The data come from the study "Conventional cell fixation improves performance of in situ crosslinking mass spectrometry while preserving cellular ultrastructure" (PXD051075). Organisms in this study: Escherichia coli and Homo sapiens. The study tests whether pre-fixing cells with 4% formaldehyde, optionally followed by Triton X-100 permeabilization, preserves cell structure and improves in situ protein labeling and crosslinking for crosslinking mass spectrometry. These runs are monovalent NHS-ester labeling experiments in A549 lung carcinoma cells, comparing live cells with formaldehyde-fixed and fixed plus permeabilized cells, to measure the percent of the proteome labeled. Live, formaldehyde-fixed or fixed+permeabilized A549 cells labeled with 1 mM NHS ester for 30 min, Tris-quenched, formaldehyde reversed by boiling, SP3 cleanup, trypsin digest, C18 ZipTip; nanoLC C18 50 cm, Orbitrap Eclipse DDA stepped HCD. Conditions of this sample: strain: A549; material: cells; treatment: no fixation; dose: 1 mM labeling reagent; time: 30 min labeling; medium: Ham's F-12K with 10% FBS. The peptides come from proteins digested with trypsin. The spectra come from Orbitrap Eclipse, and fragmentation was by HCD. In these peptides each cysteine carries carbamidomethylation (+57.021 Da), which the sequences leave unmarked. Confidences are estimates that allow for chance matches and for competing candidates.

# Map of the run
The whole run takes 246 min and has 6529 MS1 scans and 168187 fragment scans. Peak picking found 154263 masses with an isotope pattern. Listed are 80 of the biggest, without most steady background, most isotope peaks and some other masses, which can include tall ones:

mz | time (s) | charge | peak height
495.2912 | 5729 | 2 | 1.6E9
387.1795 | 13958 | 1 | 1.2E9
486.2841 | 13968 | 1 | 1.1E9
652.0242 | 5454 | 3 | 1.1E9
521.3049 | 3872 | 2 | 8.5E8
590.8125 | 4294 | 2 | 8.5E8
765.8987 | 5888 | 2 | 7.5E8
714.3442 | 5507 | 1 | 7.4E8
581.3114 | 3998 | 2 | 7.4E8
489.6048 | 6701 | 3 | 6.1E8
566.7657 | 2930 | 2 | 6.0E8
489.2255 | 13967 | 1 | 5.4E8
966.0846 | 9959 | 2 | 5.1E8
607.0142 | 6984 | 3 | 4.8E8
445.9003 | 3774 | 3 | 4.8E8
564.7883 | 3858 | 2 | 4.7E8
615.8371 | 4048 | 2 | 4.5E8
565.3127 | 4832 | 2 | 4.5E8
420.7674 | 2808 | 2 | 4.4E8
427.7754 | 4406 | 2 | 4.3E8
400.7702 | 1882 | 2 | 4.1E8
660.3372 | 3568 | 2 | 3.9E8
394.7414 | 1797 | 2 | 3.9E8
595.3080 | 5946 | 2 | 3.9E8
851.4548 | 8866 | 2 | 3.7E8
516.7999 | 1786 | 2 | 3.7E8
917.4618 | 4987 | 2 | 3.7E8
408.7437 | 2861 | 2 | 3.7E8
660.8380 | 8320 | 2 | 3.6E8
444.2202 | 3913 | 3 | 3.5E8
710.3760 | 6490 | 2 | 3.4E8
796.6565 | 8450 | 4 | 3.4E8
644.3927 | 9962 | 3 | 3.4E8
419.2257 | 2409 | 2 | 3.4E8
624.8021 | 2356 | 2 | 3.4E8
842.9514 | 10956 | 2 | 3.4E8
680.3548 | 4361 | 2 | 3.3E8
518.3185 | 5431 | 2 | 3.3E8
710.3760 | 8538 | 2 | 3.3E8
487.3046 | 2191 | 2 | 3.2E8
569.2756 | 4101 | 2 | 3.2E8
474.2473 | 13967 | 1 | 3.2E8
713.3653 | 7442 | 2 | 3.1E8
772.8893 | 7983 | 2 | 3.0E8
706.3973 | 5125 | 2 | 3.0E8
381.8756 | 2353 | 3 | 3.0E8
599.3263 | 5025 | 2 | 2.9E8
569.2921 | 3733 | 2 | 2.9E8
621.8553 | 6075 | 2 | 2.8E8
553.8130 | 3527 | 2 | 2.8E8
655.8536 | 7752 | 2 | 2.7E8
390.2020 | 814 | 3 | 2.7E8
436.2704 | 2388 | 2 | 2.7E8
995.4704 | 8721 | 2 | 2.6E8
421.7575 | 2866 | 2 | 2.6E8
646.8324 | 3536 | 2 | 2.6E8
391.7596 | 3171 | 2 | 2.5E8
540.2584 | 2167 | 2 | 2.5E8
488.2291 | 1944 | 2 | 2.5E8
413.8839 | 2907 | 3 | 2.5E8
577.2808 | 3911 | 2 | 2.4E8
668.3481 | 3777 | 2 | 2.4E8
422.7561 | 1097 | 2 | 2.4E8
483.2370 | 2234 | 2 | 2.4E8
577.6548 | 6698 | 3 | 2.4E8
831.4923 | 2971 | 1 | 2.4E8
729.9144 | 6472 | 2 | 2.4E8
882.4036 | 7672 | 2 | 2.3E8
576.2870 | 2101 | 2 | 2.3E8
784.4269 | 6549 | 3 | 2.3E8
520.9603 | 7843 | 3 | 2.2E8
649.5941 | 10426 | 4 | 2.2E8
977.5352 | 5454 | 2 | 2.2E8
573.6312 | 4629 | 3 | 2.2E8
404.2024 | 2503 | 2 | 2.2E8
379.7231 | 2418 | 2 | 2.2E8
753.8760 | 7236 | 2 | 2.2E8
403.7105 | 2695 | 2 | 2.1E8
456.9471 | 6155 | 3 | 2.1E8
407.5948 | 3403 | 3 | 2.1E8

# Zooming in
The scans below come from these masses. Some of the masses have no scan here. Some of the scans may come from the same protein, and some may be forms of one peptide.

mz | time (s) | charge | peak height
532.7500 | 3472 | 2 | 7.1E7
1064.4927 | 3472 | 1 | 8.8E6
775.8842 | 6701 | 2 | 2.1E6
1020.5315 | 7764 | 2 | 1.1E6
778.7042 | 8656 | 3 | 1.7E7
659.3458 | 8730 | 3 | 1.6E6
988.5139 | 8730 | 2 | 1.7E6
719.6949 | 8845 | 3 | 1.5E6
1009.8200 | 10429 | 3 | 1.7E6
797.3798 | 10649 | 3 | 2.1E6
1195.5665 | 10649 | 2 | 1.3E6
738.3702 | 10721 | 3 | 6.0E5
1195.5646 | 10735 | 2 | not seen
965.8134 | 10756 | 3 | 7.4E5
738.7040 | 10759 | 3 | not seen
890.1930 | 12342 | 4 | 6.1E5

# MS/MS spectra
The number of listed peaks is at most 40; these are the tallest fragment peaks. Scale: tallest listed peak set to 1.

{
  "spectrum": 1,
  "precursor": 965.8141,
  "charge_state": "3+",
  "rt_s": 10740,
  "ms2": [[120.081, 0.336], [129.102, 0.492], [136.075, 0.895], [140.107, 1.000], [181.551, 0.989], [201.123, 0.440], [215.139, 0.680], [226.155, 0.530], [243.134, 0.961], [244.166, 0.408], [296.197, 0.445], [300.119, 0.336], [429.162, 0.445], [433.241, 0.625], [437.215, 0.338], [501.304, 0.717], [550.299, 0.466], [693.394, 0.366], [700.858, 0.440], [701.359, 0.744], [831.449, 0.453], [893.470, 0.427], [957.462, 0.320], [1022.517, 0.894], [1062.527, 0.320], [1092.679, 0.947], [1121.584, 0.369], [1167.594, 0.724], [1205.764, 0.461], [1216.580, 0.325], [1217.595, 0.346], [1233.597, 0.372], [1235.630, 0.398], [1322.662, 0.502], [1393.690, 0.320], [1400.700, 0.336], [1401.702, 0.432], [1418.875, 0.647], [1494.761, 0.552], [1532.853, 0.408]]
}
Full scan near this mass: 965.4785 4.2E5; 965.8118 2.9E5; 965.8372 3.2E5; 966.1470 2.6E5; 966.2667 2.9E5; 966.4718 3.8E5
Shortlist: {"EHGLIFMETSAK[+56.0262]TASNVEEAFINTAK at M+1": "probable, 90%"}
Source protein: Ras-related protein Rab-2A (RAB2A, P61019)
Fragment assignments:
120.081: Imm-F
129.102: y(1)-18
201.123: y(2)-17
433.241: y(4)
437.215: b(4)
550.299: b(5)
693.394: y(6)
893.470: y(8)
957.462: b(8)
1022.517: y(9)
1121.584: y(10)
1216.580: b(11)
1235.630: y(11)
1322.662: y(12)
1393.690: y(13)
1400.700: b(12)
1401.702: b(12) M+1
1494.761: y(14)

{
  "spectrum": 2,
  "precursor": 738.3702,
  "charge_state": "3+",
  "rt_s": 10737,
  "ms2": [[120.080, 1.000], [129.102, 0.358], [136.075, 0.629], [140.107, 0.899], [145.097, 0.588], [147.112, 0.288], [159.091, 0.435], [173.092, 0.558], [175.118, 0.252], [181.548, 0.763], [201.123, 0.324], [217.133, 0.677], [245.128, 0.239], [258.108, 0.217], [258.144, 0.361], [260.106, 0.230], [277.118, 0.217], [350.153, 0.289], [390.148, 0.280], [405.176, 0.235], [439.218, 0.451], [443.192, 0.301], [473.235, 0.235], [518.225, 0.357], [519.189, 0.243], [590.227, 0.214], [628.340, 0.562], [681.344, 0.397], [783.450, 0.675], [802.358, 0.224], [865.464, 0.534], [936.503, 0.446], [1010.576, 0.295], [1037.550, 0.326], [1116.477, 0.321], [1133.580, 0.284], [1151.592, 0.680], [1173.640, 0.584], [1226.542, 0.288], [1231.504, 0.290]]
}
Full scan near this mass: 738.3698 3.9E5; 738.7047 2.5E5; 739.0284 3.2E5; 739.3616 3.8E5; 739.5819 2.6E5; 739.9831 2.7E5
Shortlist: {"TASNVEEAFINTAK[+56.0262]EIYEK": "probable, 90%"}
Source protein: Ras-related protein Rab-2A (RAB2A, P61019)
Fragment assignments:
120.080: Imm-F
129.102: y(1)-18
136.075: Imm-Y
145.097: a(2)
147.112: y(1)
173.092: b(2)
258.144: y(2)-18
439.218: y(3)
473.235: b(5)
681.344: y(5)
802.358: b(8)
865.464: y(6)
936.503: y(7)
1037.550: y(8)
1133.580: y(9)-18
1151.592: y(9)

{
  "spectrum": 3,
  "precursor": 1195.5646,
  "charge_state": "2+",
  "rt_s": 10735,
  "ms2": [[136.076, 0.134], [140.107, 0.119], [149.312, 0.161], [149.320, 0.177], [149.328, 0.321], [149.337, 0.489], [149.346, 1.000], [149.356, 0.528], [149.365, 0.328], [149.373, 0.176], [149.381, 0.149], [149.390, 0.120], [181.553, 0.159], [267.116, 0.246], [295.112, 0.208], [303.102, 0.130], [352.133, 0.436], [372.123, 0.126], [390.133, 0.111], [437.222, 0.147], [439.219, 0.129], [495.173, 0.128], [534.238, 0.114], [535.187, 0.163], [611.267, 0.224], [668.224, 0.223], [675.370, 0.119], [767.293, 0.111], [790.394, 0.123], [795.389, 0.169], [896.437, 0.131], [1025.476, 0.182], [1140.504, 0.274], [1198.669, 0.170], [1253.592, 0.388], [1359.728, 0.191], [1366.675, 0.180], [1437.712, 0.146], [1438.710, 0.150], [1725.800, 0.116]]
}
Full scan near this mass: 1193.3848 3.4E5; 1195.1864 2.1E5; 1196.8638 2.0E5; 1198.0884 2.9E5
Shortlist: {"MYGISLCQAILDETK[+56.0262]GDYEK": "probable, 90%"}
Source protein: Annexin A1 (ANXA1, P04083)
Fragment assignments:
136.076: Imm-Y
267.116: a(2)
295.112: b(2)
352.133: b(3)
439.219: y(3)
534.238: b(5)-18
611.267: y(5)
795.389: y(6)
896.437: y(7)
1025.476: y(8)
1140.504: y(9)
1253.592: y(10)
1366.675: y(11)
1437.712: y(12)
1438.710: y(12) M+1
1725.800: y(14)

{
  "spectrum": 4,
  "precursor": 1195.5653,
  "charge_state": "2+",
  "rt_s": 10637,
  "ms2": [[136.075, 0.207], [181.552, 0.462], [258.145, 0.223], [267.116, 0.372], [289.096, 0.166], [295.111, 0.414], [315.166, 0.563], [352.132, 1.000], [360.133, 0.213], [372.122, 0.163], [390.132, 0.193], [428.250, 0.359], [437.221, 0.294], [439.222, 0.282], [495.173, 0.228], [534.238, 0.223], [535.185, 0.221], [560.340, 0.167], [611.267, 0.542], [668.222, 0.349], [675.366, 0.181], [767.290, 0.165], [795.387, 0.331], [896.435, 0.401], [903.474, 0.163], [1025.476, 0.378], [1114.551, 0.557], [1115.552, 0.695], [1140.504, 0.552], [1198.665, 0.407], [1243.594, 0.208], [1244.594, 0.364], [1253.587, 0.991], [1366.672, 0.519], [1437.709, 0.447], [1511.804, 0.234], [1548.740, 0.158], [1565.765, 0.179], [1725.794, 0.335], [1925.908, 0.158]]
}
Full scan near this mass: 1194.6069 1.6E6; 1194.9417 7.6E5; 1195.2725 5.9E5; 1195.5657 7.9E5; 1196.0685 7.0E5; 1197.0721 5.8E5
The same precursor as scan 3, but 2 min earlier. Recurring here: scan 3's y(6), y(7), y(8), y(9), y(10), y(11), y(12) and y(14).
Shortlist: {"MYGISLCQAILDETK[+56.0262]GDYEK": "probable, 90%"}
Source protein: Annexin A1 (ANXA1, P04083)
Fragment assignments:
136.075: Imm-Y
258.145: y(2)-18
267.116: a(2)
289.096: int CQ
295.111: b(2)
352.132: b(3)
360.133: int CQA
439.222: y(3)
534.238: b(5)-18
611.267: y(5)
795.387: y(6)
896.435: y(7)
1025.476: y(8)
1140.504: y(9)
1253.587: y(10)
1366.672: y(11)
1437.709: y(12)
1548.740: y(13)-17
1565.765: y(13)
1725.794: y(14)
1925.908: y(16)

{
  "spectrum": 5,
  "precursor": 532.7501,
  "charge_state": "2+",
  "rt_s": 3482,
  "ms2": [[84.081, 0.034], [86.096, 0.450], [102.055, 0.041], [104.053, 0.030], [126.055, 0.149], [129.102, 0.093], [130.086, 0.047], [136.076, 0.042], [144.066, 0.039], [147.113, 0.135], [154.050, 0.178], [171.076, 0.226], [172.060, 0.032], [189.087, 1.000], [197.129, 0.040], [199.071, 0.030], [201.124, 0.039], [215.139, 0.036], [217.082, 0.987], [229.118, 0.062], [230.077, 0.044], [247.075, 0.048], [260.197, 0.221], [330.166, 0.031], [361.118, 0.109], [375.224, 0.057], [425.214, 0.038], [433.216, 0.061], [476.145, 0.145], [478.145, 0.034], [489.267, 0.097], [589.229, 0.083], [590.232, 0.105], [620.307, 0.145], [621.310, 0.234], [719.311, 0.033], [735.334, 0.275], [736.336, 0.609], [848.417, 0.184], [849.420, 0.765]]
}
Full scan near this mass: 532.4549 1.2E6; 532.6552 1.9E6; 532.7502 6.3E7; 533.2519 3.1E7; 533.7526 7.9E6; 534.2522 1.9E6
Shortlist: {"SEIDMNDIK": "secure, 99%"}
Source protein: Annexin A1 (ANXA1, P04083)
Fragment assignments:
84.081: Imm-K-17
86.096: Imm-L/I
102.055: Imm-E
104.053: Imm-M
129.102: y(1)-18
130.086: y(1)-17
147.113: y(1)
189.087: a(2)
199.071: b(2)-18
201.124: int ID-28
217.082: b(2)
229.118: int ID
230.077: int ND
247.075: int DM
260.197: y(2)
330.166: b(3)
361.118: int DMN
375.224: y(3)
476.145: int DMND
489.267: y(4)
620.307: y(5)
735.334: y(6)
848.417: y(7)

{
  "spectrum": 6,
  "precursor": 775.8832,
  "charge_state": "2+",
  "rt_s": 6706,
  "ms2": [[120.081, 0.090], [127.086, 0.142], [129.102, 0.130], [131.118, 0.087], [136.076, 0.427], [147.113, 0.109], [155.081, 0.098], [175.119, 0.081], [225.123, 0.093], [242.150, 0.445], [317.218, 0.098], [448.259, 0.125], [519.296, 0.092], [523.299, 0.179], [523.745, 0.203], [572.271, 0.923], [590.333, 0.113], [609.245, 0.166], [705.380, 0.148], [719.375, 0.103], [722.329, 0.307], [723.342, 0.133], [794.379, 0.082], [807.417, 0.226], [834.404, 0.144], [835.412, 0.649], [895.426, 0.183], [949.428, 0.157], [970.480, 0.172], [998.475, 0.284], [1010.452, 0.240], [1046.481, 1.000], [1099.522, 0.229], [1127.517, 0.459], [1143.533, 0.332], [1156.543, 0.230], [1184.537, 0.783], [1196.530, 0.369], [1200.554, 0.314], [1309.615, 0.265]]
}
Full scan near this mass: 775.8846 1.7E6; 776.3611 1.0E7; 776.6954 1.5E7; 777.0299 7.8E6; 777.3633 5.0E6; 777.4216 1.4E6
Shortlist: {"LQIWDTAGQESFR": "secure, 99%"}
Source protein: Ras-related protein Rab-2A (RAB2A, P61019) (or a close relative)
Fragment assignments:
120.081: Imm-F
175.119: y(1)
225.123: b(2)-17
242.150: b(2)
523.299: b(4)-18
723.342: y(6)
794.379: y(7)
895.426: y(8)
1010.452: y(9)
1196.530: y(10)
1309.615: y(11)

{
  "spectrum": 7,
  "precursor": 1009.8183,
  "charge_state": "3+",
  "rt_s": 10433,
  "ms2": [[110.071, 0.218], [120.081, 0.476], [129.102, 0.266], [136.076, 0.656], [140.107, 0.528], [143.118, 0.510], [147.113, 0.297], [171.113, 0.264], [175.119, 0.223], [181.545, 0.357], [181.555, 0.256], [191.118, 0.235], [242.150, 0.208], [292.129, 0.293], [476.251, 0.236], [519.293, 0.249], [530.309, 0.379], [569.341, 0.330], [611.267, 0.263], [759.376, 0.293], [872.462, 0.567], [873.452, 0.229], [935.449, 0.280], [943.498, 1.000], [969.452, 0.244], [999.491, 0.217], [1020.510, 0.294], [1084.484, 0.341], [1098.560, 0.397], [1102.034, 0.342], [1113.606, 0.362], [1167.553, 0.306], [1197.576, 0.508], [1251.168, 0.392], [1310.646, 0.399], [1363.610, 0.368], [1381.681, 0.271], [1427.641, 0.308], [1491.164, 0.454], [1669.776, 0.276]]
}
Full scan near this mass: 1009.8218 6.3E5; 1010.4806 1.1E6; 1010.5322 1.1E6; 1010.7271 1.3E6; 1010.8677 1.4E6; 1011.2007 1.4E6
Shortlist: {"AFYQK[+56.0262]MYGISLCQAILDETKGDYEK": "probable, 90%"}
Source protein: Annexin A1 (ANXA1, P04083)
Fragment assignments:
120.081: Imm-F
129.102: y(1)-18
136.076: Imm-Y
147.113: y(1)
191.118: a(2)
476.251: int YQK[+56.0262]
611.267: y(5)
935.449: y(16)^2
969.452: y(8)
1020.510: y(18)^2
1084.484: y(9)
1102.034: y(19)^2
1167.553: y(20)^2
1310.646: y(11)
1381.681: y(12)
1669.776: y(14)

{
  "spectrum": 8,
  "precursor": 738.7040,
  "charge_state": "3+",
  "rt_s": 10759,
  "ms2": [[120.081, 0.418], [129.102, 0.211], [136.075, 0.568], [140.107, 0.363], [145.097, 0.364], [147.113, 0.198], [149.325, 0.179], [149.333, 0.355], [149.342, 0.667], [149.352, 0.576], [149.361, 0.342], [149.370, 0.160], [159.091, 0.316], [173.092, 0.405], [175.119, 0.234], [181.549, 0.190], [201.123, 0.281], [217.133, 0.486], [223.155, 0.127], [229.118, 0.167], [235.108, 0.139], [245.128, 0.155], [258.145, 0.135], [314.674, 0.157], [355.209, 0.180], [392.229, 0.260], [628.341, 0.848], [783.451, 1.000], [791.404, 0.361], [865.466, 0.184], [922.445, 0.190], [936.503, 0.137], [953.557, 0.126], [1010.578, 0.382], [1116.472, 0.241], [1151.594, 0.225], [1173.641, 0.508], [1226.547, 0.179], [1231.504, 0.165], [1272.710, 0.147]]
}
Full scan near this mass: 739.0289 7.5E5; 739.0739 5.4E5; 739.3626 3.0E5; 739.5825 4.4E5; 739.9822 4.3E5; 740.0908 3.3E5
Shortlist: {"TASNVEEAFINTAK[+56.0262]EIYEK at M+1": "uncertain, 40%"}
Source protein: Ras-related protein Rab-2A (RAB2A, P61019), if the peptide is right
Fragment assignments:
120.081: Imm-F
129.102: y(1)-18
136.075: Imm-Y
145.097: a(2)
147.113: y(1)
173.092: b(2)
258.145: y(2)-18
865.466: y(6)
936.503: y(7)
1151.594: y(9)

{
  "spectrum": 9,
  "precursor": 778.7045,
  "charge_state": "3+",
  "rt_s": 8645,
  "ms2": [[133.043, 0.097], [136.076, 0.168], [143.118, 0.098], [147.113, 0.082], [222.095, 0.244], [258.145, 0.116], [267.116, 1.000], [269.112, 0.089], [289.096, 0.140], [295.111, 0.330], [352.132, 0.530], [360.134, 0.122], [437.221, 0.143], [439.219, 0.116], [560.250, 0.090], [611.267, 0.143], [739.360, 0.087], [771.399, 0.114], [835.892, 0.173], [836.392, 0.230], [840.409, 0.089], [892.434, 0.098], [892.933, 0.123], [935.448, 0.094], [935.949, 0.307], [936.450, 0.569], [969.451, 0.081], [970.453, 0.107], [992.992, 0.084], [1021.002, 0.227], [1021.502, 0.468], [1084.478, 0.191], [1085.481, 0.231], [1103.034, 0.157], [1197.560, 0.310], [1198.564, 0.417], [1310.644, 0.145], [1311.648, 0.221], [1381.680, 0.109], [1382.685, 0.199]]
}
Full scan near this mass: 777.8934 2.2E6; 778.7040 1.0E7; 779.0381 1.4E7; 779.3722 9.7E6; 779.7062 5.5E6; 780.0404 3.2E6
Compared with scan 3, the neutral mass is about 56.02 Da lighter. The peaks in common include scan 3's b(2), b(3), y(3) and y(5). Moved by the same mass: scan 3's y(6) to 739.360, y(7) to 840.409, y(8) to 969.451, y(9) to 1084.478, y(10) to 1197.560.
Shortlist: {"MYGISLCQAILDETKGDYEK": "secure, 99%"}
Source protein: Annexin A1 (ANXA1, P04083)
Fragment assignments:
133.043: Imm-C(cam)
136.076: Imm-Y
147.113: y(1)
258.145: y(2)-18
267.116: a(2)
269.112: y(4)-17^2
289.096: int CQ
295.111: b(2)
352.132: b(3)
360.134: int CQA
439.219: y(3)
611.267: y(5)
739.360: y(6)
840.409: y(7)
935.448: y(16)^2
969.451: y(8)
1084.478: y(9)
1085.481: y(9) M+1
1197.560: y(10)
1198.564: y(10) M+1
1310.644: y(11)
1311.648: y(11) M+1
1381.680: y(12)

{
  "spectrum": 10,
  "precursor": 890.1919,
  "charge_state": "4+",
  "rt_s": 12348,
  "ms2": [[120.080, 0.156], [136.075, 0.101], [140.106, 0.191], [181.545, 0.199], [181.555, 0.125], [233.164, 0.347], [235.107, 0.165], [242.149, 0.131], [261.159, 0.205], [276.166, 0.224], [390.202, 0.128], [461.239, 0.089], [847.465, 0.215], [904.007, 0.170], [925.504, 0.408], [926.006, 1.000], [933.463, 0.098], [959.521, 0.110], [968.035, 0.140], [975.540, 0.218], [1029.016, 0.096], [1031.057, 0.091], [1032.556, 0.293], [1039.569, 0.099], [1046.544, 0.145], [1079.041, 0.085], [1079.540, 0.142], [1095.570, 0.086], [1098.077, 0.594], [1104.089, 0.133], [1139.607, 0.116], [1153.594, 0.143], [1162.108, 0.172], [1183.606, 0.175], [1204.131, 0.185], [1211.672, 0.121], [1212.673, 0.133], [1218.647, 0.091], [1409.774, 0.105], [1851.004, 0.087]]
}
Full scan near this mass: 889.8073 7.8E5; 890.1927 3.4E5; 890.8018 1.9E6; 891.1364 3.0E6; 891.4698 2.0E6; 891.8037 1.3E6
Shortlist: not identified

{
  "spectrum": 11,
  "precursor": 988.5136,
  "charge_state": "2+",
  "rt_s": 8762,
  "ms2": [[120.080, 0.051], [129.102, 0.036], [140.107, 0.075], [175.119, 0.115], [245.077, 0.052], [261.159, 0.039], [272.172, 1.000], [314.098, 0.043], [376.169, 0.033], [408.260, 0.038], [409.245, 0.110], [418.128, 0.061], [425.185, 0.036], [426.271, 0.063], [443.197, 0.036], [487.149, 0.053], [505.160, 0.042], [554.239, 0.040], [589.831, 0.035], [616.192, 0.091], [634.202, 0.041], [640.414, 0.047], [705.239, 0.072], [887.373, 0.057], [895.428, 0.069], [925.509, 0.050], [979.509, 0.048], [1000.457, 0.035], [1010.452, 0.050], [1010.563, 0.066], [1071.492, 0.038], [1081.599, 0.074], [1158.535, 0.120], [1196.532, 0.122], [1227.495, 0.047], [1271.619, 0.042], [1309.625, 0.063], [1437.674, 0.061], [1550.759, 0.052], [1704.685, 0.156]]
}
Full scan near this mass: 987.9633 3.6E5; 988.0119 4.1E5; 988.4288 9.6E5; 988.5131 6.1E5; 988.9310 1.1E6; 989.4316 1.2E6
Shortlist: {"QIK[+56.0262]LQIWDTAGQESFR": "outside chance, 30%"}
Source protein: Ras-related protein Rab-2A (RAB2A, P61019) (or a close relative), if the peptide is right
Fragment assignments:
120.080: Imm-F
175.119: y(1)
408.260: b(3)-18
409.245: b(3)-17
426.271: b(3)
895.428: y(8)
979.509: precursor-18^2
1010.452: y(9)
1081.599: b(8)
1196.532: y(10)
1309.625: y(11)
1437.674: y(12)
1550.759: y(13)

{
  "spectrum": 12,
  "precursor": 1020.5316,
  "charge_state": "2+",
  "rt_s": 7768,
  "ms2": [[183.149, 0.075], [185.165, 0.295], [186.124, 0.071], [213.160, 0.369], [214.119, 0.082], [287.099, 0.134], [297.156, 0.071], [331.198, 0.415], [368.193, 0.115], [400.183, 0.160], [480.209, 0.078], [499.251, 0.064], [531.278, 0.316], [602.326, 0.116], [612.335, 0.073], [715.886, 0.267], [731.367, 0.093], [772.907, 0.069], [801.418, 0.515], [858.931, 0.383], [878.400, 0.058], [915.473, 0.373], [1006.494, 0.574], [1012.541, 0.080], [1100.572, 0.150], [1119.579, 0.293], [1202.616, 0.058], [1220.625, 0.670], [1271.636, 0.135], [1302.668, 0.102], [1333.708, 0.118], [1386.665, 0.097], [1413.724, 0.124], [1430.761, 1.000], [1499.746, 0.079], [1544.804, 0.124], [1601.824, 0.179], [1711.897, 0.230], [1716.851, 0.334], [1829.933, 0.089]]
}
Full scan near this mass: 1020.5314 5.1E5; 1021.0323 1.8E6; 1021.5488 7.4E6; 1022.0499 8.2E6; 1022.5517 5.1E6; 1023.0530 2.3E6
Shortlist: no reliable match

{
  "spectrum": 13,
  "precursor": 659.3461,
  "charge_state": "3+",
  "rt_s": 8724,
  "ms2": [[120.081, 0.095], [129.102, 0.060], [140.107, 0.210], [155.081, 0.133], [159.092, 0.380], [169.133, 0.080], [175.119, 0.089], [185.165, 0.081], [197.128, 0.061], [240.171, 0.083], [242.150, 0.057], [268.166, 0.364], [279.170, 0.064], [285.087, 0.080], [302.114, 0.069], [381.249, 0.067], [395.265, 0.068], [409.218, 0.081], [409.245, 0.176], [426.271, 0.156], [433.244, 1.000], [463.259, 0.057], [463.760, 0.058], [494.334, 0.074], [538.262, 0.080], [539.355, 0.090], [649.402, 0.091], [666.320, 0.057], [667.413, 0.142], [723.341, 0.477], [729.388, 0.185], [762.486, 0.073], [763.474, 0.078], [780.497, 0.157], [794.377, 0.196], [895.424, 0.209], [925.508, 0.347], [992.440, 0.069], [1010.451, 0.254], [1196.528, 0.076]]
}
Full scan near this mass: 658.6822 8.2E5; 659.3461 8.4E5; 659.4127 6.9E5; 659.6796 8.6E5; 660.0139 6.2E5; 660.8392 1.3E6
Compared with scan 6, the neutral mass is about 425.26 Da heavier. Recurring here: scan 6's y(1), y(6), y(7), y(8), y(9) and y(10). Moved by the same mass: that scan's b(2) to 667.413 (b(5) here).
Shortlist: {"QIK[+56.0262]LQIWDTAGQESFR": "probable, 90%"}
Source protein: Ras-related protein Rab-2A (RAB2A, P61019) (or a close relative)
Fragment assignments:
120.081: Imm-F
159.092: Imm-W
175.119: y(1)
242.150: b(2)
302.114: int WD
409.218: y(3)
409.245: b(3)-17
426.271: b(3)
538.262: y(4)
539.355: b(4)
649.402: b(5)-18
666.320: y(5)
667.413: b(5)
723.341: y(6)
762.486: b(6)-18
763.474: b(6)-17
780.497: b(6)
794.377: y(7)
895.424: y(8)
992.440: y(9)-18
1010.451: y(9)
1196.528: y(10)

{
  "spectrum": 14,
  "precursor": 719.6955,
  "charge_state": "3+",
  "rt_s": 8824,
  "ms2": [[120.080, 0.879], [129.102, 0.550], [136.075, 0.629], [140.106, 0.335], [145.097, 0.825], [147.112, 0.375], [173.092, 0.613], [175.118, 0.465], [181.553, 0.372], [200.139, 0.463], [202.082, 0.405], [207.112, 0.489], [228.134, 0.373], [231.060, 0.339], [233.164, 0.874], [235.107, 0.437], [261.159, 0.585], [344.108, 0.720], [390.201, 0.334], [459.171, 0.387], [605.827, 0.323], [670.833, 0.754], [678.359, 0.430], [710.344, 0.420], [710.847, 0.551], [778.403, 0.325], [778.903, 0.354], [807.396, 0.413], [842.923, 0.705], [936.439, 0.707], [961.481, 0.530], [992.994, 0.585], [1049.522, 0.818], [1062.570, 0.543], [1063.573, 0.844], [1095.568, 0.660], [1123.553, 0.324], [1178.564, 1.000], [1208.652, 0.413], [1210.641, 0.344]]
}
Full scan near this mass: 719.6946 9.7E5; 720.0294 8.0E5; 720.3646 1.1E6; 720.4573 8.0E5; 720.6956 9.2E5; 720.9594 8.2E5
Compared with scan 2, this peptide measures about 56.02 Da lighter. Recurring here: that scan's b(2) and y(1). Shifted by that mass: scan 2's y(9) to 1095.568.
Shortlist: {"TASNVEEAFINTAKEIYEK": "probable, 90%"}
Source protein: Ras-related protein Rab-2A (RAB2A, P61019)
Fragment assignments:
120.080: Imm-F
129.102: y(1)-18
136.075: Imm-Y
145.097: a(2)
147.112: y(1)
173.092: b(2)
678.359: y(11)^2
778.403: y(13)^2
778.903: y(13)^2 M+1
842.923: y(14)^2
992.994: y(17)^2
1095.568: y(9)
1208.652: y(10)

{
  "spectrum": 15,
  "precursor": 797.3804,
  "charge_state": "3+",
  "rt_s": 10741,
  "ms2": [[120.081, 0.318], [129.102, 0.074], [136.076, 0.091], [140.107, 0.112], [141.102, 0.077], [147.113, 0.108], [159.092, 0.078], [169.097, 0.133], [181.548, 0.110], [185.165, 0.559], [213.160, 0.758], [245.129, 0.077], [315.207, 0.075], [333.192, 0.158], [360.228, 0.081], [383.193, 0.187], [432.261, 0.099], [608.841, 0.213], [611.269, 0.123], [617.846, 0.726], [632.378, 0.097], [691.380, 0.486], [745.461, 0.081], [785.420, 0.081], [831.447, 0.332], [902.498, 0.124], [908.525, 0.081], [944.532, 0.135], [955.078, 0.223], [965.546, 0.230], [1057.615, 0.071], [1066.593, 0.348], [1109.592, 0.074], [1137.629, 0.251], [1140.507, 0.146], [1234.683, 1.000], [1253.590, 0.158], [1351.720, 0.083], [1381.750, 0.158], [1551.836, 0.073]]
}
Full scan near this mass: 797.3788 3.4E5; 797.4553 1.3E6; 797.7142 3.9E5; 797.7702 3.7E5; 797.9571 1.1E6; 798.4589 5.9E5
Shortlist: {"MYGISLCQAILDETK[+56.0262]GDYEK": "outside chance, 35%"}
Source protein: Annexin A1 (ANXA1, P04083), if the peptide is right
Fragment assignments:
129.102: y(1)-18
136.076: Imm-Y
147.113: y(1)
611.269: y(5)
1140.507: y(9)
1253.590: y(10)

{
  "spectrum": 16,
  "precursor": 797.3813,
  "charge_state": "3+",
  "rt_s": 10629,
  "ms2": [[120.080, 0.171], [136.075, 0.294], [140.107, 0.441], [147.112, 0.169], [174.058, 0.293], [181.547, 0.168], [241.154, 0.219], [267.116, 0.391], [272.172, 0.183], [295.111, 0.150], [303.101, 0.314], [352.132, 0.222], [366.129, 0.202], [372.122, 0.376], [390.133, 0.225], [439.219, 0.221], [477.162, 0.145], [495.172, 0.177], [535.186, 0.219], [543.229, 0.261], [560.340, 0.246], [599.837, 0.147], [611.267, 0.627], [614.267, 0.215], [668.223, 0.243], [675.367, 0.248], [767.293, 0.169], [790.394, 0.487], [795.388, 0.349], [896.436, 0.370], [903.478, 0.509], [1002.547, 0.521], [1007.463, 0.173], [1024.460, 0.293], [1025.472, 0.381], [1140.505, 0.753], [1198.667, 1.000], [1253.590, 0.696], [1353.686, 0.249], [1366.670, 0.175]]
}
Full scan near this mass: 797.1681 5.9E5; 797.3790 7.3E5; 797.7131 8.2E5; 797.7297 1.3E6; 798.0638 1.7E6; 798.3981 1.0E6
The same neutral mass as scan 4, in a different charge state and at about the same time. Recurring here: that scan's y(3), y(5), y(6), y(7), y(8), y(9), y(10) and y(11).
Shortlist: {"MYGISLCQAILDETK[+56.0262]GDYEK": "probable, 90%"}
Source protein: Annexin A1 (ANXA1, P04083)
Fragment assignments:
136.075: Imm-Y
147.112: y(1)
267.116: a(2)
295.111: b(2)
352.132: b(3)
439.219: y(3)
611.267: y(5)
795.388: y(6)
896.436: y(7)
1007.463: y(8)-18
1024.460: b(9)
1025.472: y(8)
1140.505: y(9)
1253.590: y(10)
1366.670: y(11)

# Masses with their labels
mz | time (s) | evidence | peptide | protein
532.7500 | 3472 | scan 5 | SEIDMNDIK | ANXA1
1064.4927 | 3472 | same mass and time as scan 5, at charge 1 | SEIDMNDIK | ANXA1
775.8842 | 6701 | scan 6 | LQIWDTAGQESFR | RAB2A (or a close relative)
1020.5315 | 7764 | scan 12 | unknown | -
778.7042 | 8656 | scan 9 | MYGISLCQAILDETKGDYEK | ANXA1
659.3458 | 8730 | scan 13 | QIK[+56.0262]LQIWDTAGQESFR | RAB2A (or a close relative)
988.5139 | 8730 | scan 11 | QIK[+56.0262]LQIWDTAGQESFR (only a guess) | RAB2A (or a close relative), if the peptide is right
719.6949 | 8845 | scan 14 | TASNVEEAFINTAKEIYEK | RAB2A
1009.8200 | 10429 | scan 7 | AFYQK[+56.0262]MYGISLCQAILDETKGDYEK | ANXA1
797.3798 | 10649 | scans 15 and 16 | MYGISLCQAILDETK[+56.0262]GDYEK | ANXA1
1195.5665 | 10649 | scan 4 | MYGISLCQAILDETK[+56.0262]GDYEK | ANXA1
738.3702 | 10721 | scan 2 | TASNVEEAFINTAK[+56.0262]EIYEK | RAB2A
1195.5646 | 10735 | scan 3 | MYGISLCQAILDETK[+56.0262]GDYEK | ANXA1
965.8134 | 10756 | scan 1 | EHGLIFMETSAK[+56.0262]TASNVEEAFINTAK at M+1 | RAB2A
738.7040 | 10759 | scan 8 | TASNVEEAFINTAK[+56.0262]EIYEK at M+1 (only a guess) | RAB2A, if the peptide is right
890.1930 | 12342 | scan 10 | unknown | -

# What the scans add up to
- Scans 1, 2, 6, 13 and 14: 4 peptides of Ras-related protein Rab-2A (RAB2A, P61019). These scans cover residues 54-69 and 140-170 of its 212 residues. 2 of the peptides could also come from a close relative. Scans 8 and 11 may belong here too.
- Scans 3, 4, 5, 7, 9 and 16: 3 peptides of Annexin A1 (ANXA1, P04083). These scans cover residues 304-337 of its 346 residues. Scan 15 may belong here too.